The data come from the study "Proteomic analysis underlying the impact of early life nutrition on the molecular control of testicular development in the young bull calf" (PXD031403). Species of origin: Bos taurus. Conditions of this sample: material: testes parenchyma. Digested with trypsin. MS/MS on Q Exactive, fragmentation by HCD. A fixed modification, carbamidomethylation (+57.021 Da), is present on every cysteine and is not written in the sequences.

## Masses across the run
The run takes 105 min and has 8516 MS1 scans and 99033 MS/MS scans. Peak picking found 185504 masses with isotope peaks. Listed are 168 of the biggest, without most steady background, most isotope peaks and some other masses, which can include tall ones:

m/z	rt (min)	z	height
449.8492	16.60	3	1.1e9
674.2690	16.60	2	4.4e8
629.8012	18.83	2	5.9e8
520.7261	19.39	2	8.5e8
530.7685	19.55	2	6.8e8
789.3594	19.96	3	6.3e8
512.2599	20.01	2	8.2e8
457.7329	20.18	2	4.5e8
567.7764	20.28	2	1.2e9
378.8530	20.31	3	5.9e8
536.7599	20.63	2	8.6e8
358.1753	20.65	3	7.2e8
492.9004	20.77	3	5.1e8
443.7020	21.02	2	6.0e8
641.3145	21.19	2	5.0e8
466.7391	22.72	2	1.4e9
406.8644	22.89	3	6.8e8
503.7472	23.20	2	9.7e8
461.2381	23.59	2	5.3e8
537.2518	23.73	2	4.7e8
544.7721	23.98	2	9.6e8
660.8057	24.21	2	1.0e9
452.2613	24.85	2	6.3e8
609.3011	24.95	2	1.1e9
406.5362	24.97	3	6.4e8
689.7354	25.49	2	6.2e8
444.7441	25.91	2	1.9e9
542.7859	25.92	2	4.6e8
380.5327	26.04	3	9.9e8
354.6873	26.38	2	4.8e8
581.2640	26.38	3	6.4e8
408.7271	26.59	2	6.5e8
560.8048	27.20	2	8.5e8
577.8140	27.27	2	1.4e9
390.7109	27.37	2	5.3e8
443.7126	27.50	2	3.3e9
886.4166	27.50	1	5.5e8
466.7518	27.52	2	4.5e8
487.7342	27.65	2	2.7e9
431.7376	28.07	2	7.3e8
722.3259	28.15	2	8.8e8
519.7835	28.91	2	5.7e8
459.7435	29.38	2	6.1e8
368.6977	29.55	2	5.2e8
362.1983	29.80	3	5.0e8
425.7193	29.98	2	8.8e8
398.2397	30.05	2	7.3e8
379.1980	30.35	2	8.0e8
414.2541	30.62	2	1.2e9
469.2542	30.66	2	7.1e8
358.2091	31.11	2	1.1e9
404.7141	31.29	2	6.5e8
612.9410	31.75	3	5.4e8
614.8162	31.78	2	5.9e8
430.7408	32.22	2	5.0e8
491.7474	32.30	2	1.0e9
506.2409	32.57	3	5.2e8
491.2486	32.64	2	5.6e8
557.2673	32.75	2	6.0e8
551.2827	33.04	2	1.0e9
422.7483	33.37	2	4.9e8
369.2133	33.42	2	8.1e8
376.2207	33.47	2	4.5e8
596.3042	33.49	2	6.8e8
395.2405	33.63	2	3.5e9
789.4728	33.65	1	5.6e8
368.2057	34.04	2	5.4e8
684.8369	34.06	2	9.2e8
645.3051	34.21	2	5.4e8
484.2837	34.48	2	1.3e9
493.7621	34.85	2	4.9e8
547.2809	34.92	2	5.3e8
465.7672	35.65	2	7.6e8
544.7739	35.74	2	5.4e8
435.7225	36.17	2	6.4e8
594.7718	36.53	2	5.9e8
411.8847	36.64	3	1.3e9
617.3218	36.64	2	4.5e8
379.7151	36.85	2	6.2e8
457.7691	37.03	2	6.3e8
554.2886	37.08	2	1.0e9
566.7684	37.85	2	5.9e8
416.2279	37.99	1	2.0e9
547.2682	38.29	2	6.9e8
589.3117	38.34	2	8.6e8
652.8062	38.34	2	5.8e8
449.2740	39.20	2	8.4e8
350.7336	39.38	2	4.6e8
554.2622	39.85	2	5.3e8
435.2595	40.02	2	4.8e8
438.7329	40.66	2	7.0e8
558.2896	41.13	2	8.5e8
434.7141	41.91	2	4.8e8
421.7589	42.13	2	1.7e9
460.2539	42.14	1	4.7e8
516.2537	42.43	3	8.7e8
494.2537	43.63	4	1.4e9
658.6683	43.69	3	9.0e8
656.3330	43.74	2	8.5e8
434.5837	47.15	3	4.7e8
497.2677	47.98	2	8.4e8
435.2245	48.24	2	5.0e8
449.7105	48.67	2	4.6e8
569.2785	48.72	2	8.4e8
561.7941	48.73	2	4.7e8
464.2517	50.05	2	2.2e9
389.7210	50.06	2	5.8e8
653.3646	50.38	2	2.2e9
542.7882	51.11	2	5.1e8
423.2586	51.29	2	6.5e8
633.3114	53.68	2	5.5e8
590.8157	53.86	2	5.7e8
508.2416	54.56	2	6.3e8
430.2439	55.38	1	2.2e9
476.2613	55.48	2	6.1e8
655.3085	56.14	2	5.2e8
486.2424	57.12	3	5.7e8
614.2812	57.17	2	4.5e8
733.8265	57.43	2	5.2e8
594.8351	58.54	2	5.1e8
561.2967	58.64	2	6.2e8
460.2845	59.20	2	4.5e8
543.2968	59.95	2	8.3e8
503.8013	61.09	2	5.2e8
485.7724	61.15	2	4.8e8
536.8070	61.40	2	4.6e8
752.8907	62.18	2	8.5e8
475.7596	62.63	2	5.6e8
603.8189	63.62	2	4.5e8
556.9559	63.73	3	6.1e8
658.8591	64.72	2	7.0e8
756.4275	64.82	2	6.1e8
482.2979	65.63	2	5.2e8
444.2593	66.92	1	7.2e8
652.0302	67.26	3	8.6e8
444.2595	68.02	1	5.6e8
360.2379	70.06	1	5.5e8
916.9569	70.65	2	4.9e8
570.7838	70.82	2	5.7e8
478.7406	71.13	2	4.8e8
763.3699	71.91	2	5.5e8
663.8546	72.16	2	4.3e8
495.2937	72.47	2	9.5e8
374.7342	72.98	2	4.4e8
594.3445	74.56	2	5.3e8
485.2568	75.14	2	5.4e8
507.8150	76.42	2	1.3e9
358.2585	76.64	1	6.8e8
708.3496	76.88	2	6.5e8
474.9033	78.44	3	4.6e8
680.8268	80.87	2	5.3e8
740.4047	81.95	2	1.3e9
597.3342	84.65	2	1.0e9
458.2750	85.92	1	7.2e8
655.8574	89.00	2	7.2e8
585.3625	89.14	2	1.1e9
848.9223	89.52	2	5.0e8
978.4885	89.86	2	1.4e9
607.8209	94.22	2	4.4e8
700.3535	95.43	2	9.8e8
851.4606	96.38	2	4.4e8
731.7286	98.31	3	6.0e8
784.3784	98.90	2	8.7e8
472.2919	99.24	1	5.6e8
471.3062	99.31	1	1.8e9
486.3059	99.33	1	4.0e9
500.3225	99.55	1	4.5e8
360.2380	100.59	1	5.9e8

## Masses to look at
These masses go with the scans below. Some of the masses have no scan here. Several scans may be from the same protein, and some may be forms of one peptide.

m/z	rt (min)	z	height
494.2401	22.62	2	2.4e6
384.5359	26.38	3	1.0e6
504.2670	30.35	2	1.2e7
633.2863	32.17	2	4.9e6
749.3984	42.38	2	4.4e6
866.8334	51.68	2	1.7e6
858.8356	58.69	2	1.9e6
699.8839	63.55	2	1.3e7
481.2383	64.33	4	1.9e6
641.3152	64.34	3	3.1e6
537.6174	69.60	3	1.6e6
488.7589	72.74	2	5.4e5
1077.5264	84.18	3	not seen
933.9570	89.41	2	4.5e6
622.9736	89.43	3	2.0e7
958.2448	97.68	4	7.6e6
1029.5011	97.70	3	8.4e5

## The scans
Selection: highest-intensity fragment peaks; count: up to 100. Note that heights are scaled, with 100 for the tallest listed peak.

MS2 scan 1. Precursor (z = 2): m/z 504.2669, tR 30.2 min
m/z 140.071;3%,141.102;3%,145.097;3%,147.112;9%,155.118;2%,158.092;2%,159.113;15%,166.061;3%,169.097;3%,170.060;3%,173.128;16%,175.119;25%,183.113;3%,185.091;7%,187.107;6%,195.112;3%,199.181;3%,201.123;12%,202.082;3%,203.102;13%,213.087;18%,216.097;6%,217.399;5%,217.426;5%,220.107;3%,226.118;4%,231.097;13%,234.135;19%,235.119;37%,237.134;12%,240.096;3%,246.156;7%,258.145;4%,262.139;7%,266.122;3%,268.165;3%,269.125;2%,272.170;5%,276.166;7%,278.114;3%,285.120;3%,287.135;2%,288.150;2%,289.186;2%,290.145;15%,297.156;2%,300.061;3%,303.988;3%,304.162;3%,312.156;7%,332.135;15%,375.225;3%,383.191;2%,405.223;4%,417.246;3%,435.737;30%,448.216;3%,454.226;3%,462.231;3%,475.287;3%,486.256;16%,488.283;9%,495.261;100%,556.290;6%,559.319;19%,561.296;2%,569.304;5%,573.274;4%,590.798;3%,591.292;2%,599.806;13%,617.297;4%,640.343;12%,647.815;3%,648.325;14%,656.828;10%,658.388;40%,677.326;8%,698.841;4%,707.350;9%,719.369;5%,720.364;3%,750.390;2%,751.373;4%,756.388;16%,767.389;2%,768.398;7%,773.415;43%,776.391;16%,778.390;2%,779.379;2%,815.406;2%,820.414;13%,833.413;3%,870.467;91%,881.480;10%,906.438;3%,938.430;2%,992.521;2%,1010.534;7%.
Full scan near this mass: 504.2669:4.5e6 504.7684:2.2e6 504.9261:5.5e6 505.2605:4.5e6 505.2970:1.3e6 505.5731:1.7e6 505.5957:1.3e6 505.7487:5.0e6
Likeliest peptide: HPDVAALER (0.99)
From: Lanosterol synthase (LSS, P84466)
Peak annotations: 495.26 precursor-H2O(2+); 870.47 y(8); 773.42 y(7); 658.39 y(6); 235.12 b(2); 435.74 y(8)(2+); 175.12 y(1); 559.32 y(5); 213.09 PD internal; 756.39 y(7)-NH3; 332.14 b(3)-H2O; 488.28 y(4); 185.09 PD-CO internal; 312.16 PDV internal; 573.27 b(6)-H2O; 417.25 y(3); 833.41 b(8); 304.16 y(2); 454.23 PDVAA internal; 591.29 b(6); 383.19 PDVA internal; 287.14 y(2)-NH3; 158.09 y(1)-NH3; 815.41 b(8)-H2O
Another precursor seems to contribute: VTNSTELQHQLDK, charge 3, m/z 504.93; its peaks: 147.11 y(1); 201.12 b(2); 262.14 y(2); 375.23 y(3); 640.34 y(5); 768.40 y(6); 881.48 y(7)

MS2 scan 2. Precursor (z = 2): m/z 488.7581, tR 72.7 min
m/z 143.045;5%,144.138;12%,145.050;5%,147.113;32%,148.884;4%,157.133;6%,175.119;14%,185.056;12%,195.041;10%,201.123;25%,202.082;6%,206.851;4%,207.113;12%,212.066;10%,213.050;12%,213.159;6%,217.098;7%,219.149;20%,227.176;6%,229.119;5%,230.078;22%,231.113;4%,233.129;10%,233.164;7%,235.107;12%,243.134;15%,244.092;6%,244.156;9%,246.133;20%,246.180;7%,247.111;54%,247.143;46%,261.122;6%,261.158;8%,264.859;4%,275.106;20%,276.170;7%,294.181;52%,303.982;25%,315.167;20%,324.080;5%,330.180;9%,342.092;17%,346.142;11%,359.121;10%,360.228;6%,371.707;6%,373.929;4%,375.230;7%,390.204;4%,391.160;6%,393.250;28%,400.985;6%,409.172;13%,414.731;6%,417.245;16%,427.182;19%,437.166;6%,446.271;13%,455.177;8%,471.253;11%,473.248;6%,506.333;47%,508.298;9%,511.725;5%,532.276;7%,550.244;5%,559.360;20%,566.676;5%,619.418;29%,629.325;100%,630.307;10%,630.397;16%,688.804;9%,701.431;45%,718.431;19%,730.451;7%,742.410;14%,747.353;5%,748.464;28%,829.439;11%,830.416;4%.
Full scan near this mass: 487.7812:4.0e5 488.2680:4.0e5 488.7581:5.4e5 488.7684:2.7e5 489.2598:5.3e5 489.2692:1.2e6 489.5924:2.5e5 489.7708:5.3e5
Likeliest peptide: FSIPDLER (0.95)
From: Protein DPCD (DPCD, Q24K21)
Peak annotations: 629.33 y(5); 315.17 y(5)(2+); 417.25 y(3); 175.12 y(1); 742.41 y(6); 235.11 b(2); 207.11 a(2); 829.44 y(7); 330.18 b(3)-H2O; 217.10 b(2)-H2O; 532.28 y(4); 371.71 y(6)(2+)

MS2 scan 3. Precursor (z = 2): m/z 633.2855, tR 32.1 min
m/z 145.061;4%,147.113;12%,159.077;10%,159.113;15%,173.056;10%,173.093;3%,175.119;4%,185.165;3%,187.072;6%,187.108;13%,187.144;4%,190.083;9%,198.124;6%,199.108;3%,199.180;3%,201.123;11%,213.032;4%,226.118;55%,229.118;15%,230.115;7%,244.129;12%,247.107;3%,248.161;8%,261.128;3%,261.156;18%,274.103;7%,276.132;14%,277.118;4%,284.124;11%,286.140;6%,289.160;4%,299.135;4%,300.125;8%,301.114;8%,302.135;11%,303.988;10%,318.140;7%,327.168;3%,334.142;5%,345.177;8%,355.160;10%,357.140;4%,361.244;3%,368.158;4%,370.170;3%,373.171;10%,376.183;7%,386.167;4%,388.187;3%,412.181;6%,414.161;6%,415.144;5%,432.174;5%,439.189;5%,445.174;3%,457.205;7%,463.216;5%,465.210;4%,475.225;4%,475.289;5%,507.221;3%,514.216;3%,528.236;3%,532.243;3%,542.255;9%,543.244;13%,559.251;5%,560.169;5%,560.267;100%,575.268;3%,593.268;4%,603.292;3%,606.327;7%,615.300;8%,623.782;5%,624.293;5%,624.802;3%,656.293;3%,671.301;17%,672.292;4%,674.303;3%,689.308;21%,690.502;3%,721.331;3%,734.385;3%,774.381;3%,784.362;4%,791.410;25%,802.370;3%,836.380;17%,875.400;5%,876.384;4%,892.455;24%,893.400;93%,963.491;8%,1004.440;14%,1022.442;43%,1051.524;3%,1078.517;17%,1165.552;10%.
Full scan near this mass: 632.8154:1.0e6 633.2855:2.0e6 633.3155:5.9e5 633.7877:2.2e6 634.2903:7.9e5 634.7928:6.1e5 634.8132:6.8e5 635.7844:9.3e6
Likeliest peptide: GSVEGFEPSDNK (0.99)
From: Signal recognition particle 14 kDa protein (SRP14, A6QQL9)
Peak annotations: 560.27 y(5); 893.40 y(8); 226.12 b(3)-H2O; 1022.44 y(9); 689.31 y(6); 261.16 y(2); 836.38 y(7); 671.30 y(6)-H2O; 229.12 VE internal; 1004.44 y(9)-H2O; 543.24 y(5)-NH3; 244.13 b(3); 147.11 y(1); 201.12 VE-CO internal; 373.17 b(4); 355.16 b(4)-H2O; 159.08 EG-CO internal; 542.26 y(5)-H2O; 345.18 a(4); 376.18 y(3); 414.16 PSDN internal; 286.14 VEG internal; 412.18 b(5)-H2O; 187.07 EG internal; 463.22 y(4); 559.25 b(6)-H2O; 334.14 EGF internal; 277.12 FE internal; 145.06 b(2)
Another precursor seems to contribute: VSDATGQMNLTK, charge 2, m/z 632.81; its peaks: 187.11 b(2); 248.16 y(2); 302.14 b(3); 361.24 y(3); 475.29 y(4); 606.33 y(5); 734.39 y(6); 791.41 y(7); 892.46 y(8); 963.49 y(9); 1078.52 y(10); 1165.55 y(11)

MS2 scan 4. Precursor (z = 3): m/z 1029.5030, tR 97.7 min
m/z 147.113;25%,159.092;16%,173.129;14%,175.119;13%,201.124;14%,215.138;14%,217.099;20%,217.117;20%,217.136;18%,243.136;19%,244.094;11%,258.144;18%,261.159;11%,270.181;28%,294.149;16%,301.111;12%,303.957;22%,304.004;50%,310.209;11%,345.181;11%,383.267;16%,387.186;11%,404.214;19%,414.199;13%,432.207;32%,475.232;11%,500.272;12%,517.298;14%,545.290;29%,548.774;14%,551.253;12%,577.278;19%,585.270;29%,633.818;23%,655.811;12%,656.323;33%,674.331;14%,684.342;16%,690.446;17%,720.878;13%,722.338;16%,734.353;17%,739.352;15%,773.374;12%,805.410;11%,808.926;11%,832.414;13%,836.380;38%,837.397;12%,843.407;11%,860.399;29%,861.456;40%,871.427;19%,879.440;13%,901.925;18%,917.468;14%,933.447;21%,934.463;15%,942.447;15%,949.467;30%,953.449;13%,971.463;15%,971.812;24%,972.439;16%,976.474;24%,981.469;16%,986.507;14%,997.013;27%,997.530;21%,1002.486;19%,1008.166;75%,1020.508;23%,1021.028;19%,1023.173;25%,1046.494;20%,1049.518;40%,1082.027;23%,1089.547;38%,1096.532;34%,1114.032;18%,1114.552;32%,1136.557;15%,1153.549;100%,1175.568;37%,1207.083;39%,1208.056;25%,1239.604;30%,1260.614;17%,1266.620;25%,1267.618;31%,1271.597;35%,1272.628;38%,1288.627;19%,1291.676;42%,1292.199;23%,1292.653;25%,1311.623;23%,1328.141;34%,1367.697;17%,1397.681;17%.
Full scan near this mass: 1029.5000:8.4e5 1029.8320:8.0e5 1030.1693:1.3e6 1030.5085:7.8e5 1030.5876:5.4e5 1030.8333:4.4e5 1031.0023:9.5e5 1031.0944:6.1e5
Likeliest peptide: SSSGLLEWESKSDALETLGFLNHYQM[Oxidation]K (0.99)
From: Heterogeneous nuclear ribonucleoprotein L (HNRNPL, A0AAA9T365)
Peak annotations: 1153.55 y(9); 1008.17 precursor-CH4SO(3+); 1049.52 y(18)(2+); 1207.08 y(20)(2+); 1089.55 y(9)-CH4SO; 836.38 y(6); 1271.60 y(21)(2+); 1096.53 y(8); 1328.14 y(22)(2+); 656.32 b(7)-H2O; 432.21 b(5); 1267.62 y(10)+i; 949.47 y(7); 1239.60 y(21)-CH4SO(2+); 860.40 b(8); 585.27 y(4); 545.29 b(6); 997.01 y(17)-H2O(2+); 147.11 y(1); 1266.62 y(10); 633.82 y(10)(2+); 933.45 y(16)-NH3(2+); 404.21 a(5); 243.14 LE internal; 577.28 y(9)(2+); 901.93 b(17)-H2O(2+); 258.14 SGL internal; 1114.03 y(19)(2+); 1367.70 y(11); 294.15 y(2); 722.34 y(5); 159.09 imm W; 684.34 y(11)(2+); 971.46 b(9)-H2O; 739.35 b(14)(2+); 548.77 y(8)(2+); 674.33 b(7); 215.14 TL internal; 517.30 a(6); 414.20 b(5)-H2O; 832.41 y(14)-NH3(2+); 301.11 b(4)-H2O; 261.16 FL internal; 244.09 b(3)-H2O; 805.41 y(13)(2+); 475.23 y(7)(2+); 387.19 SDAL internal

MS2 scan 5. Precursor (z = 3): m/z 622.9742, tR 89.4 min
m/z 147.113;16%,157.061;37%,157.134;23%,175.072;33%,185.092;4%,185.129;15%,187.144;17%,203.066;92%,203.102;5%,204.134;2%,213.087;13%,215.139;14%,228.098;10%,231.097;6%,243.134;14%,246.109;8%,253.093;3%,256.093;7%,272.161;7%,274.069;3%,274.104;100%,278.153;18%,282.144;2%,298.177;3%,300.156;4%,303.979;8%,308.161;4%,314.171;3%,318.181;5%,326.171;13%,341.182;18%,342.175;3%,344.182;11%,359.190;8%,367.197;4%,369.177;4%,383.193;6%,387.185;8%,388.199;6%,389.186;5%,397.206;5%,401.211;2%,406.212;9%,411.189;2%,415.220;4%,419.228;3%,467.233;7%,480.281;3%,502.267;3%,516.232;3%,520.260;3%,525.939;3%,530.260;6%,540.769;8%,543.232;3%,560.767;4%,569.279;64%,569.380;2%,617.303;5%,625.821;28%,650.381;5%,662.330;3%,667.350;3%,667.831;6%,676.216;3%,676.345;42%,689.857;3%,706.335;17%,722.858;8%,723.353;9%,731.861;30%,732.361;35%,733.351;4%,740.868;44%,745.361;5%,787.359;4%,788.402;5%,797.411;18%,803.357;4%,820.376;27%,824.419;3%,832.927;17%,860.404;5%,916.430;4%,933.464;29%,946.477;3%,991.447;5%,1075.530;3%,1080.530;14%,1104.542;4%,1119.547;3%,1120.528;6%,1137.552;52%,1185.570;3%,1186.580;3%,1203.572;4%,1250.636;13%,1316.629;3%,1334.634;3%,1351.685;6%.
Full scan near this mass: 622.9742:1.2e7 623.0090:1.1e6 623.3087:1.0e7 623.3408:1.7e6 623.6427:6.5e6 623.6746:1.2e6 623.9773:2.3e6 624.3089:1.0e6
Likeliest peptide: SDALETLGFLNHYQMK (0.99)
From: Heterogeneous nuclear ribonucleoprotein L (HNRNPL, A0AAA9T365)
Peak annotations: 274.10 b(3); 203.07 b(2); 569.28 y(4); 1137.55 y(9); 740.87 y(12)(2+); 676.35 y(11)(2+); 732.36 y(12)-NH3(2+); 175.07 a(2); 731.86 y(12)-H2O(2+); 933.46 y(7); 625.82 y(10)(2+); 820.38 y(6); 157.13 AL-CO internal; 797.41 y(13)(2+); 278.15 y(2); 832.93 y(14)(2+); 706.34 y(5); 187.14 TL-CO internal; 147.11 y(1); 185.13 AL internal; 1080.53 y(8); 243.13 LE internal; 215.14 TL internal; 326.17 LET-H2O internal; 1250.64 y(10); 213.09 ET-H2O internal; 344.18 LET internal; 406.21 y(3); 359.19 a(4); 387.19 b(4); 246.11 a(3); 540.77 y(8)(2+); 272.16 TLG internal; 467.23 y(7)(2+); 256.09 b(3)-H2O; 1120.53 y(9)-NH3; 1351.69 y(11); 231.10 ET internal; 388.20 y(3)-H2O; 667.83 y(11)-NH3(2+); 389.19 y(3)-NH3; 617.30 precursor-NH3(3+); 203.10 ET-CO internal; 788.40 y(13)-H2O(2+); 318.18 LGF internal; 560.77 y(9)-NH3(2+); 803.36 y(6)-NH3; 415.22 ALET internal; 300.16 DAL internal; 369.18 b(4)-H2O; 314.17 ALE internal; 516.23 b(5); 824.42 y(14)-NH3(2+); 543.23 NHYQ internal; 419.23 TLGF internal
Another precursor seems to contribute: DHPAVAATLNNLAVLYGK, charge 3, m/z 623.01; its peaks: 204.13 y(2); 253.09 b(2); 367.20 y(3); 480.28 y(4); 662.33 b(7); 1104.54 b(11)

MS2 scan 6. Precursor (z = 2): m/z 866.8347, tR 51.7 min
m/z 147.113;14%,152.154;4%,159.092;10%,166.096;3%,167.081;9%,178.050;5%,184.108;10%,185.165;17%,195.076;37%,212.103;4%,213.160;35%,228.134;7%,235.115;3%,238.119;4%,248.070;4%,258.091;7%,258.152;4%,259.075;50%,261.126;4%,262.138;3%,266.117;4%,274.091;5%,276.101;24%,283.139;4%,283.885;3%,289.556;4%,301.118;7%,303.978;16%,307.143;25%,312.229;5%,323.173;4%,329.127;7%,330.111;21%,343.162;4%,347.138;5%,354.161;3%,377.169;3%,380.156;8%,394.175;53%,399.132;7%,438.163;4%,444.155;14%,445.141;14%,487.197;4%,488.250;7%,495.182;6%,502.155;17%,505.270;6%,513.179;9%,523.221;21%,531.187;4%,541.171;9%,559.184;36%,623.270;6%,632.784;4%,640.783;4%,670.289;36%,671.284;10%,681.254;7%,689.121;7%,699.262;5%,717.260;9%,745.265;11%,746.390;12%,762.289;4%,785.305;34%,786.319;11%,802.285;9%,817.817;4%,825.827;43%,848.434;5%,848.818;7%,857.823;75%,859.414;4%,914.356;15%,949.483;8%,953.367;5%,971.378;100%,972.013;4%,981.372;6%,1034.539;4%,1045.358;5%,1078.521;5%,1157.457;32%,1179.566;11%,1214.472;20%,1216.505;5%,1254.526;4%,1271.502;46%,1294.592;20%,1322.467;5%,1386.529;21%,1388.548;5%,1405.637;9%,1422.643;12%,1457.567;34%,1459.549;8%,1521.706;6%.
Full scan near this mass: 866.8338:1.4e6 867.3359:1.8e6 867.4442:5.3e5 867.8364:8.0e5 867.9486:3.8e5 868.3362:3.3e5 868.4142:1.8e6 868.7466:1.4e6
Likeliest peptide: QM[Oxidation]ADGGWGEDFESCK (0.99)
From: Lanosterol synthase (LSS, P84466)
Peak annotations: 971.38 y(8); 857.82 precursor-H2O(2+); 394.18 y(3); 259.08 b(2)-NH3; 1271.50 y(11); 670.29 y(5); 559.18 b(6)-NH3; 1457.57 y(13); 1157.46 y(9); 307.14 y(2); 276.10 b(2); 330.11 b(3)-NH3; 1386.53 y(12); 523.22 y(4); 1214.47 y(10); 914.36 y(7); 444.16 b(4)-H2O; 445.14 b(4)-NH3; 147.11 y(1); 745.27 b(7)-NH3; 159.09 imm W; 802.29 b(8)-NH3; 329.13 b(3)-H2O; 258.09 b(2)-H2O; 953.37 y(8)-H2O; 1322.47 b(12)-NH3; 347.14 b(3); 762.29 b(7); 212.10 b(2)-CH4SO; 283.14 b(3)-CH4SO; 248.07 SC internal
Another precursor seems to contribute: VLVQDTETETLTQEK, charge 2, m/z 867.44; its peaks: 213.16 b(2); 312.23 b(3); 848.43 y(7); 949.48 y(8); 1078.52 y(9)

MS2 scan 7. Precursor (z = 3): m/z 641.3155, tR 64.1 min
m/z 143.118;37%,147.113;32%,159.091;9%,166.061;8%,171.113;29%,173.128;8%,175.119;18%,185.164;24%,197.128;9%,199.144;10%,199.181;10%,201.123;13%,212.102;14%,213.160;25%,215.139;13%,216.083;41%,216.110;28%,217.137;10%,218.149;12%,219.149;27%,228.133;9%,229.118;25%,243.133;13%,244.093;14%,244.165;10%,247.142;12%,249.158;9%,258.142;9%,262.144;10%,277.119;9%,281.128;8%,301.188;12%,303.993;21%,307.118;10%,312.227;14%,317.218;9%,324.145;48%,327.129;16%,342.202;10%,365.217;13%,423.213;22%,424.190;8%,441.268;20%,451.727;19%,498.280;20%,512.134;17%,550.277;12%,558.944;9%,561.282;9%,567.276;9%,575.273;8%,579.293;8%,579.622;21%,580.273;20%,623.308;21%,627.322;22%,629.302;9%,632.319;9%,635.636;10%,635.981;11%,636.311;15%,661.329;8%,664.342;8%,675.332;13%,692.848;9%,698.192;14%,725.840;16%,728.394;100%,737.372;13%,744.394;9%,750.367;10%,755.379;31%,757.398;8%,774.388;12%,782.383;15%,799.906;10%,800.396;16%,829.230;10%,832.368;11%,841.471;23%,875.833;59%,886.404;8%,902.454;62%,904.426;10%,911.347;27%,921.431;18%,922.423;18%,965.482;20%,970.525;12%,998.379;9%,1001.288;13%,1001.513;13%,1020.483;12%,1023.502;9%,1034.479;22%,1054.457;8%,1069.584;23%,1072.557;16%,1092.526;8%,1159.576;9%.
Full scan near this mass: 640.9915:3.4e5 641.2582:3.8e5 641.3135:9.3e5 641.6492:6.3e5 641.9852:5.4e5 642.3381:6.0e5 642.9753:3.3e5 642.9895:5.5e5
Likeliest peptide: WHVDGPASAVFQEHVSR (0.99)
From: Lanosterol synthase (LSS, P84466)
Peak annotations: 902.45 y(7); 324.15 b(2); 755.38 y(6); 627.32 y(5); 423.21 b(3); 498.28 y(4); 451.73 y(7)(2+); 175.12 y(1); 921.43 b(9); 1072.56 y(9); 737.37 y(6)-H2O; 1001.51 y(8); 1020.48 b(10); 832.37 b(8)-H2O; 799.91 y(15)(2+); 750.37 y(14)(2+); 635.64 precursor-NH3(3+); 258.14 SAV internal; 1159.58 y(10); 692.85 y(13)(2+); 159.09 imm W; 575.27 b(11)-H2O(2+); 664.34 y(12)(2+)
Another precursor seems to contribute: IVVELPPSVNSK, charge 2, m/z 641.37; its peaks: 147.11 y(1); 213.16 b(2); 312.23 b(3); 441.27 b(4); 728.39 y(7); 970.53 y(9); 1069.58 y(10)

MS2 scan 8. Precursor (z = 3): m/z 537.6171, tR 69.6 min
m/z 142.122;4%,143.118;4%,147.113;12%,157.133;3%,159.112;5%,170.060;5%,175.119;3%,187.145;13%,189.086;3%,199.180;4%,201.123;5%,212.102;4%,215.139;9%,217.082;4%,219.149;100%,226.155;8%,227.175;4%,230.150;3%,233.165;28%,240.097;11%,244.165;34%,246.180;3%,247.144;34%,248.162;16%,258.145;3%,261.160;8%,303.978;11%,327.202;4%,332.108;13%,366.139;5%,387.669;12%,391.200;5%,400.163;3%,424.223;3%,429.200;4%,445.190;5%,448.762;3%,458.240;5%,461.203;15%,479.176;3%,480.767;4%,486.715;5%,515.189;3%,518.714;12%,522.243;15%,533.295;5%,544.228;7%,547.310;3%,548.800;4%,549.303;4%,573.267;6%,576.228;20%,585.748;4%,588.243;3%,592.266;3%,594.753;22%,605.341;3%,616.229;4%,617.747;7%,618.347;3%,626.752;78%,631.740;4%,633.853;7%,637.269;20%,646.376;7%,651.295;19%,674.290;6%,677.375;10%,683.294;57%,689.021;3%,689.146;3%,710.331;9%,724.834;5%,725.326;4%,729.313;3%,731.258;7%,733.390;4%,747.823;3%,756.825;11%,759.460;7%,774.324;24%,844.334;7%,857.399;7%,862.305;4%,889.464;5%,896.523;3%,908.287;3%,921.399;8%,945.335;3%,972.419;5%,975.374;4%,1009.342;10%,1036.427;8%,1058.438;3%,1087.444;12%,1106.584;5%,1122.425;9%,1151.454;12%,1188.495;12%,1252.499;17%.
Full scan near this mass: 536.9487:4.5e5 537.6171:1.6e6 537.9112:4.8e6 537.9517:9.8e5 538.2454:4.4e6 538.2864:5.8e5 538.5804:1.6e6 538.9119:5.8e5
Likeliest peptide: EQSGLEAHLLGLDTK (0.90)
From: Lanosterol synthase (LSS, P84466)
Peak annotations: 248.16 y(2); 147.11 y(1); 240.10 b(2)-H2O; 677.38 y(13)(2+); 759.46 y(7); 633.85 y(12)(2+); 646.38 y(6); 533.30 y(5); 549.30 y(10)(2+)+i; 548.80 y(10)(2+); 896.52 y(8); 258.15 y(5)-H2O(2+); 448.76 y(8)(2+); 605.34 y(11)(2+); 230.15 y(2)-H2O
Another precursor seems to contribute: VFITDDFHDMM[Oxidation]PK, charge 3, m/z 537.91; its peaks: 244.17 y(2); 247.14 b(2); 391.20 y(3); 522.24 y(4); 637.27 y(5); 774.32 y(6); 921.40 y(7); 1036.43 y(8); 1151.45 y(9); 1252.50 y(10)

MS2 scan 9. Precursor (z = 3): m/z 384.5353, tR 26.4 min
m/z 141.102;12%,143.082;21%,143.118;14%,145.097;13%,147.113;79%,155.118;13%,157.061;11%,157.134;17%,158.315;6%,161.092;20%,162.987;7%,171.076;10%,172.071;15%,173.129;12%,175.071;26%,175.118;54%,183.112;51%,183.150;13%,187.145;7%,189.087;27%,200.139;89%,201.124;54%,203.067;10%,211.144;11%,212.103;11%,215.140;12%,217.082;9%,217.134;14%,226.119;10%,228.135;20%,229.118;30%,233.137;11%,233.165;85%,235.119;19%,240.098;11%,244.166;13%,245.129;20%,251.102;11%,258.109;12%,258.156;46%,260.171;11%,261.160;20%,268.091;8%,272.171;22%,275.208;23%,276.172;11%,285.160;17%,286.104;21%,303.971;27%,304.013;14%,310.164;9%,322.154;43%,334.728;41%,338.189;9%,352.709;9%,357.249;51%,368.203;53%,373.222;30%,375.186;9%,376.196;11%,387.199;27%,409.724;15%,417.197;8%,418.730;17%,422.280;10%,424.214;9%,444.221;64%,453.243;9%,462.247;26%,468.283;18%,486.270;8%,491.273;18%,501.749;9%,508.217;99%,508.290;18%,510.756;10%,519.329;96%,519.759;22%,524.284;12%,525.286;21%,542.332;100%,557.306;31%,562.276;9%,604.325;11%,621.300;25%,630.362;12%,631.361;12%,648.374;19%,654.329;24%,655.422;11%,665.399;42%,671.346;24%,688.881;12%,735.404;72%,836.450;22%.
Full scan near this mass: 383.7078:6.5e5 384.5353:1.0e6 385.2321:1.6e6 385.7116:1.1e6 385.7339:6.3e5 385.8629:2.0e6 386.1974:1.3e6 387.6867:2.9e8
Likeliest peptide: LDSTSEPFKK (0.99)
From: TSC22 domain family member 1 (TSC22D1, F1N4X3)
Peak annotations: 519.33 y(4); 147.11 y(1); 735.40 y(6); 201.12 a(2); 368.20 y(6)(2+); 229.12 b(2); 373.22 PFK internal; 462.25 y(8)(2+); 275.21 y(2); 836.45 y(7); 519.76 y(9)(2+); 648.37 y(5); 418.73 y(7)(2+); 409.72 y(7)-H2O(2+); 630.36 y(5)-H2O; 260.17 y(4)(2+); 422.28 y(3); 510.76 y(9)-H2O(2+); 453.24 y(8)-H2O(2+); 417.20 b(4)

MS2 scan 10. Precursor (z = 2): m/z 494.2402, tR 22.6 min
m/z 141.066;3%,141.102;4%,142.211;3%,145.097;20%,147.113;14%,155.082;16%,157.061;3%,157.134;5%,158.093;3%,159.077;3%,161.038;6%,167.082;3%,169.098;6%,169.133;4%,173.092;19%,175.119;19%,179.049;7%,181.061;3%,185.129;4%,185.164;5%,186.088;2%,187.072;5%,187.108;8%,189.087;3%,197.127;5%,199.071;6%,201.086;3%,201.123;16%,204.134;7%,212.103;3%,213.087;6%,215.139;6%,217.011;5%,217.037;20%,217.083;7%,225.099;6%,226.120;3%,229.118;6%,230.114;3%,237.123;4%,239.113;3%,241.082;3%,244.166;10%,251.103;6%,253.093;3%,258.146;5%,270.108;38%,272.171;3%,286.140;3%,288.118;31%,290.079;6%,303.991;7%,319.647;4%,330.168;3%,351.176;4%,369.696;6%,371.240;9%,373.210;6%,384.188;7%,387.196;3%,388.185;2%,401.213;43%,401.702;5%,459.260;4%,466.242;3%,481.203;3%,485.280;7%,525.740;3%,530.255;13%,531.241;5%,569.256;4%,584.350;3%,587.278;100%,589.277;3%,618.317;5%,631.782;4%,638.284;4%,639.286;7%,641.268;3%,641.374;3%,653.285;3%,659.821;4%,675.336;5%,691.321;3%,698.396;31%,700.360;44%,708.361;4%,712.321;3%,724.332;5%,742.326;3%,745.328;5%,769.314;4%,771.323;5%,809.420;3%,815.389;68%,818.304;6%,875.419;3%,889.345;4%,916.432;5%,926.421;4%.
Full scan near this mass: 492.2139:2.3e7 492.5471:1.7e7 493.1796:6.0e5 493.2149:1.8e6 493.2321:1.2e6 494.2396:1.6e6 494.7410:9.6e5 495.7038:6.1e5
Likeliest peptide: ATDLGEPER (0.99)
From: TSC22 domain family member 1 (TSC22D1, F1N4X3)
Peak annotations: 815.39 y(7); 700.36 y(6); 401.21 y(3); 270.11 b(3)-H2O; 288.12 b(3); 145.10 a(2); 175.12 y(1); 173.09 b(2); 155.08 b(2)-H2O; 201.12 DL-CO internal; 530.26 y(4); 384.19 y(3)-NH3; 217.08 TD internal; 229.12 DL internal; 199.07 TD-H2O internal; 187.07 GE internal; 916.43 y(8); 569.26 b(6)-H2O; 159.08 GE-CO internal; 158.09 y(1)-NH3; 330.17 TDL internal; 286.14 DLG internal; 189.09 TD-CO internal

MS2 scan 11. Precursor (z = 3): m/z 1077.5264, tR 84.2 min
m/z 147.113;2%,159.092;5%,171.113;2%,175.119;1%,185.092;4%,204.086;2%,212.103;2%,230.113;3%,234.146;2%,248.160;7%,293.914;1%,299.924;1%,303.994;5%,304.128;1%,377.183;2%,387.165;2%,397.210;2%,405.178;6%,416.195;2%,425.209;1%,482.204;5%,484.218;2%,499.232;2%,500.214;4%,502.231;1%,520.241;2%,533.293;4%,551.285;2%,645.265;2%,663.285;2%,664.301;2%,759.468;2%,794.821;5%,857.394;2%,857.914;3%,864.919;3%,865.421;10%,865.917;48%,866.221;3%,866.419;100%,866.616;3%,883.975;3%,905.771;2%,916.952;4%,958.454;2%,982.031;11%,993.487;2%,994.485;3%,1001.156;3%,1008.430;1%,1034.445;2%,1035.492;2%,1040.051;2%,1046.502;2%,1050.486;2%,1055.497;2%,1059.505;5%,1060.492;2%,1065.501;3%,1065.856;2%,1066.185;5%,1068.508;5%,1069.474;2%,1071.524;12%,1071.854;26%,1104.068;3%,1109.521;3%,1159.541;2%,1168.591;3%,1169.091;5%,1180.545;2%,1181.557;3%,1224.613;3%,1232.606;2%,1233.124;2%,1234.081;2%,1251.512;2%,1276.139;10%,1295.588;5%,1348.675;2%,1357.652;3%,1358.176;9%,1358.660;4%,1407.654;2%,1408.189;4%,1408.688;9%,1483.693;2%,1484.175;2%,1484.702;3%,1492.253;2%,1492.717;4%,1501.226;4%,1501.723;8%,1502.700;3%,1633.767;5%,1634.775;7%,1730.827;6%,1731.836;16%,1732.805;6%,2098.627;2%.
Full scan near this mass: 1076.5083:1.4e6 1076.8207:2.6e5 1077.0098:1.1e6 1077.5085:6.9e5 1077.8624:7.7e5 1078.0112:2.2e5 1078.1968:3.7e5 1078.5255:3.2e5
Compared with scan 8, the neutral mass is about 1619.73 Da heavier. The peaks in common include scan 8's y(1), y(2), y(5) and y(7).
Likeliest peptide: QTWTYSQEEDPVREQSGLEAHLLGLDTK (0.90)
From: Lanosterol synthase (LSS, P84466)
Peak annotations: 1071.85 precursor-NH3(3+); 1071.52 precursor-H2O(3+); 982.03 y(18)(2+); 1276.14 y(23)(2+); 1408.69 y(25)(2+)+i; 1501.72 y(26)(2+)+i; 248.16 y(2); 159.09 imm W; 1169.09 y(21)(2+)+i; 533.29 y(5); 1492.72 y(26)-NH3(2+); 1408.19 y(25)(2+); 1501.23 y(26)(2+); 500.21 b(4)-NH3; 1104.07 y(20)(2+); 230.11 b(2); 883.98 y(16)(2+); 1357.65 y(24)(2+); 1168.59 y(21)(2+); 1001.16 y(26)(3+); 212.10 b(2)-H2O; 1483.69 b(26)-NH3(2+); 759.47 y(7); 416.20 b(3); 1232.61 y(22)(2+); 663.29 b(5)-NH3; 499.23 b(4)-H2O; 1348.68 y(24)-H2O(2+); 147.11 y(1)

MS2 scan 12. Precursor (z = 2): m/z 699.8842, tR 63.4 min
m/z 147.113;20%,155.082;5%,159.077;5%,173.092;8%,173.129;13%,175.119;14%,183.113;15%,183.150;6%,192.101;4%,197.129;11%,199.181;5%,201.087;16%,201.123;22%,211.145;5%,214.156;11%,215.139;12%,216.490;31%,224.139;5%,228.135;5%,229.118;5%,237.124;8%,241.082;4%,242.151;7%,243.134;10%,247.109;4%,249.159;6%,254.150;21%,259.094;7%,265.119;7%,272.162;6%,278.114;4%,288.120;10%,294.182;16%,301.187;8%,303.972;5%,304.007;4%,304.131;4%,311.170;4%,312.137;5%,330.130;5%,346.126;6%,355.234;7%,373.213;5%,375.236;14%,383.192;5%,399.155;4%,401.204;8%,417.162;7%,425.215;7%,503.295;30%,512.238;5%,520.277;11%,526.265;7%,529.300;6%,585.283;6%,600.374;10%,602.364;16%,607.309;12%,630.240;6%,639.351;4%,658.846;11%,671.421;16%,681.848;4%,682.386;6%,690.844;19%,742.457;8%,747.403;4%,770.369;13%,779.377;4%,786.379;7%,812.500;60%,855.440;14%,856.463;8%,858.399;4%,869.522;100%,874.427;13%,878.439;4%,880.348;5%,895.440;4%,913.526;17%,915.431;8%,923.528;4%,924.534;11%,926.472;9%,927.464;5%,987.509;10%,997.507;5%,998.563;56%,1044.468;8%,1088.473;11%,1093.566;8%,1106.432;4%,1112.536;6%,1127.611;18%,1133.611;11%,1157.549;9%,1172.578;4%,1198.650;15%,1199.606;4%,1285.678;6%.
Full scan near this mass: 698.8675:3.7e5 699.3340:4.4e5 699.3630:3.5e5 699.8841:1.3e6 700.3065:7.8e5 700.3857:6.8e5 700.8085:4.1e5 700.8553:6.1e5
Likeliest peptide: LSAEEGPLVQSLR (0.99)
From: Lanosterol synthase (LSS, P84466)
Peak annotations: 869.52 y(8); 812.50 y(7); 998.56 y(9); 503.30 y(4); 201.12 b(2); 254.15 b(3)-H2O; 1127.61 y(10); 602.36 y(5); 201.09 AE internal; 1198.65 y(11); 183.11 b(2)-H2O; 175.12 y(1); 375.24 y(3); 173.13 a(2); 288.12 SAE internal; 173.09 AE-CO internal; 401.20 b(4); 417.16 SAEE internal; 259.09 EE internal; 1285.68 y(12); 183.15 PL-CO internal; 272.16 b(3); 211.15 PL internal; 383.19 b(4)-H2O; 512.24 b(5)-H2O; 159.08 SA internal; 155.08 GP internal; 330.13 AEE internal; 228.14 VQ internal; 241.08 EE-H2O internal

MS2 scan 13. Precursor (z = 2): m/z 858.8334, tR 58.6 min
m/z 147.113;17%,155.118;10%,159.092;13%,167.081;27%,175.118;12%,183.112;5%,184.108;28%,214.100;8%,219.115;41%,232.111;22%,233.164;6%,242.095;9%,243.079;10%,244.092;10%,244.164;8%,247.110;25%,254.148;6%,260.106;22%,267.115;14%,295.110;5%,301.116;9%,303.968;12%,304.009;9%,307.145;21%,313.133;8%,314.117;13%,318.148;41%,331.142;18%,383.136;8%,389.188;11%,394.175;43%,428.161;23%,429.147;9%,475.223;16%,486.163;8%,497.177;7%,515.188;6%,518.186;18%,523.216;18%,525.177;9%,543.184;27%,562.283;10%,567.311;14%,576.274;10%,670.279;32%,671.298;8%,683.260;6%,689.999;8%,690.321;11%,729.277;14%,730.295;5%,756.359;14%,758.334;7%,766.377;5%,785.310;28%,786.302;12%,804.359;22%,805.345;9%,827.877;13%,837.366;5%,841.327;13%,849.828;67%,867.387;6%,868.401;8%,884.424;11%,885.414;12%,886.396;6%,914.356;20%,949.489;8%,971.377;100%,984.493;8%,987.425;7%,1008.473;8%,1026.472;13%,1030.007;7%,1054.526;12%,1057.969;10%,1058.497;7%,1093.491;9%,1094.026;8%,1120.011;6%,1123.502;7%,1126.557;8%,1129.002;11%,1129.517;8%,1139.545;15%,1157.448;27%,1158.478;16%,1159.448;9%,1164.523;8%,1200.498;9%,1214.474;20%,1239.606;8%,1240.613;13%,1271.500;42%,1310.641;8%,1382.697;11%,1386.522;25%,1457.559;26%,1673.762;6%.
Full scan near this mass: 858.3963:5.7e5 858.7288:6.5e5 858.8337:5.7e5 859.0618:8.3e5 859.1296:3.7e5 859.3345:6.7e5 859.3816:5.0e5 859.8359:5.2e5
Compared with scan 6, the neutral mass is about 16.00 Da lighter. Shared peaks include that scan's y(5), y(7), y(8), y(9), y(10), y(11), y(12) and y(13). Shifted by that mass: that scan's b(2) to 260.11, b(3) to 331.14.
Likeliest peptide: QMADGGWGEDFESCK (0.99)
From: Lanosterol synthase (LSS, P84466)
Peak annotations: 971.38 y(8); 849.83 precursor-H2O(2+); 394.18 y(3); 1271.50 y(11); 670.28 y(5); 785.31 y(6); 543.18 b(6)-NH3; 1157.45 y(9); 1457.56 y(13); 1386.52 y(12); 428.16 b(4)-H2O; 232.11 a(2); 260.11 b(2); 307.15 y(2); 1214.47 y(10); 914.36 y(7); 331.14 b(3); 523.22 y(4); 147.11 y(1); 729.28 y(13)(2+); 314.12 b(3)-NH3; 159.09 imm W; 244.09 ADG internal; 243.08 b(2)-NH3; 242.10 b(2)-H2O; 301.12 ADGG internal; 429.15 b(4)-NH3; 486.16 b(5)-NH3; 313.13 b(3)-H2O

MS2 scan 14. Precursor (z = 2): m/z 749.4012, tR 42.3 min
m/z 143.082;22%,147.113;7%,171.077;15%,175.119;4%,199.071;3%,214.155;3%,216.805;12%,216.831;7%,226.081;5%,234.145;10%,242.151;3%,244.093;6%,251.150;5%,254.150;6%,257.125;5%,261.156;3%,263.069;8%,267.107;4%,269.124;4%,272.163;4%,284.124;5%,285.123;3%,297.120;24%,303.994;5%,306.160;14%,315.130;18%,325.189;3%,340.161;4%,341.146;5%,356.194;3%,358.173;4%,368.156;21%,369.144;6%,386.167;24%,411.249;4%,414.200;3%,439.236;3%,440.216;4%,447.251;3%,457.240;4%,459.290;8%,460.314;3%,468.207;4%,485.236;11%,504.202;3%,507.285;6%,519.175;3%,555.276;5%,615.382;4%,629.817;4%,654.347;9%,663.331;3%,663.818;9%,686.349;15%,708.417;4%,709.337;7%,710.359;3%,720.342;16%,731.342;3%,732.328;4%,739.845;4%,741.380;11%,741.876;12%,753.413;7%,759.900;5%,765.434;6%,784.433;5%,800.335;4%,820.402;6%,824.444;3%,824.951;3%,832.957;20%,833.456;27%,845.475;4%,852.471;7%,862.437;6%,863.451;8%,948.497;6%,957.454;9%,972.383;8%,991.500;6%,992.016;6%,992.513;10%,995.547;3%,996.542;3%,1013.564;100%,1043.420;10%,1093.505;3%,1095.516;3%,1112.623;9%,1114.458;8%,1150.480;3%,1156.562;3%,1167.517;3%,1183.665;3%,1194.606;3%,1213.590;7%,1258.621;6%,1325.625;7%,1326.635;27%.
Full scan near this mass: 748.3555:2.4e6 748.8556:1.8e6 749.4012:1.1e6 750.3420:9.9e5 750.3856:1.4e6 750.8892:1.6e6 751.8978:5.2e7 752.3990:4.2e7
Likeliest peptide: ENAAVPATEGVVVNK (0.99)
From: TSC22 domain family member 1 (TSC22D1, F1N4X3)
Peak annotations: 1013.56 y(10); 386.17 b(4); 297.12 b(3)-H2O; 368.16 b(4)-H2O; 315.13 b(3); 485.24 b(5); 1112.62 y(11); 459.29 y(4); 147.11 y(1); 369.14 b(4)-NH3; 507.29 y(10)(2+); 244.09 b(2); 257.13 NAA internal; 555.28 PATEGV internal; 226.08 b(2)-H2O; 457.24 a(5); 615.38 y(6); 845.48 y(8); 468.21 b(5)-NH3; 358.17 a(4); 1183.67 y(12); 261.16 y(2); 356.19 NAAV internal; 996.54 y(10)-NH3; 995.55 y(10)-H2O; 242.15 AAV internal
Another precursor seems to contribute: LSALAAGDGSGYTCR, charge 2, m/z 749.85; its peaks: 175.12 y(1); 272.16 b(3); 800.34 y(7); 972.38 y(9); 1043.42 y(10); 1114.46 y(11)

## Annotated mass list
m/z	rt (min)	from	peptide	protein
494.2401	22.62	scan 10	ATDLGEPER	TSC22D1
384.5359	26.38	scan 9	LDSTSEPFKK	TSC22D1
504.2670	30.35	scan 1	HPDVAALER	LSS
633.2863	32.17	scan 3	GSVEGFEPSDNK	SRP14
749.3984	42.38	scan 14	ENAAVPATEGVVVNK	TSC22D1
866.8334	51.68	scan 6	QM[Oxidation]ADGGWGEDFESCK	LSS
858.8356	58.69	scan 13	QMADGGWGEDFESCK	LSS
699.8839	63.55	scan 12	LSAEEGPLVQSLR	LSS
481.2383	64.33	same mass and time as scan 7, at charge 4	WHVDGPASAVFQEHVSR	LSS
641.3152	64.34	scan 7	WHVDGPASAVFQEHVSR	LSS
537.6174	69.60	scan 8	EQSGLEAHLLGLDTK	LSS
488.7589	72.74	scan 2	FSIPDLER	DPCD
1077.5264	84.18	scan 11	QTWTYSQEEDPVREQSGLEAHLLGLDTK	LSS
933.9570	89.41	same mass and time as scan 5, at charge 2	SDALETLGFLNHYQMK	HNRNPL
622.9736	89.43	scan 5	SDALETLGFLNHYQMK	HNRNPL
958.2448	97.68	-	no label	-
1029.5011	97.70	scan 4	SSSGLLEWESKSDALETLGFLNHYQM[Oxidation]K	HNRNPL

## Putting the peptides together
- Scans 1, 6, 7, 8, 11, 12 and 13: 6 peptides of Lanosterol synthase (LSS, P84466). These scans cover residues 34-61, 248-260, 348-364, 623-637 and 664-672 of its 732 residues.
- Scans 4 and 5: 2 peptides of Heterogeneous nuclear ribonucleoprotein L (HNRNPL, A0AAA9T365). These scans cover residues 578-604 of its 625 residues.
- Scans 9, 10 and 14: 3 peptides of TSC22 domain family member 1 (TSC22D1, F1N4X3). These scans cover residues 161-169, 410-419 and 431-445 of its 1045 residues.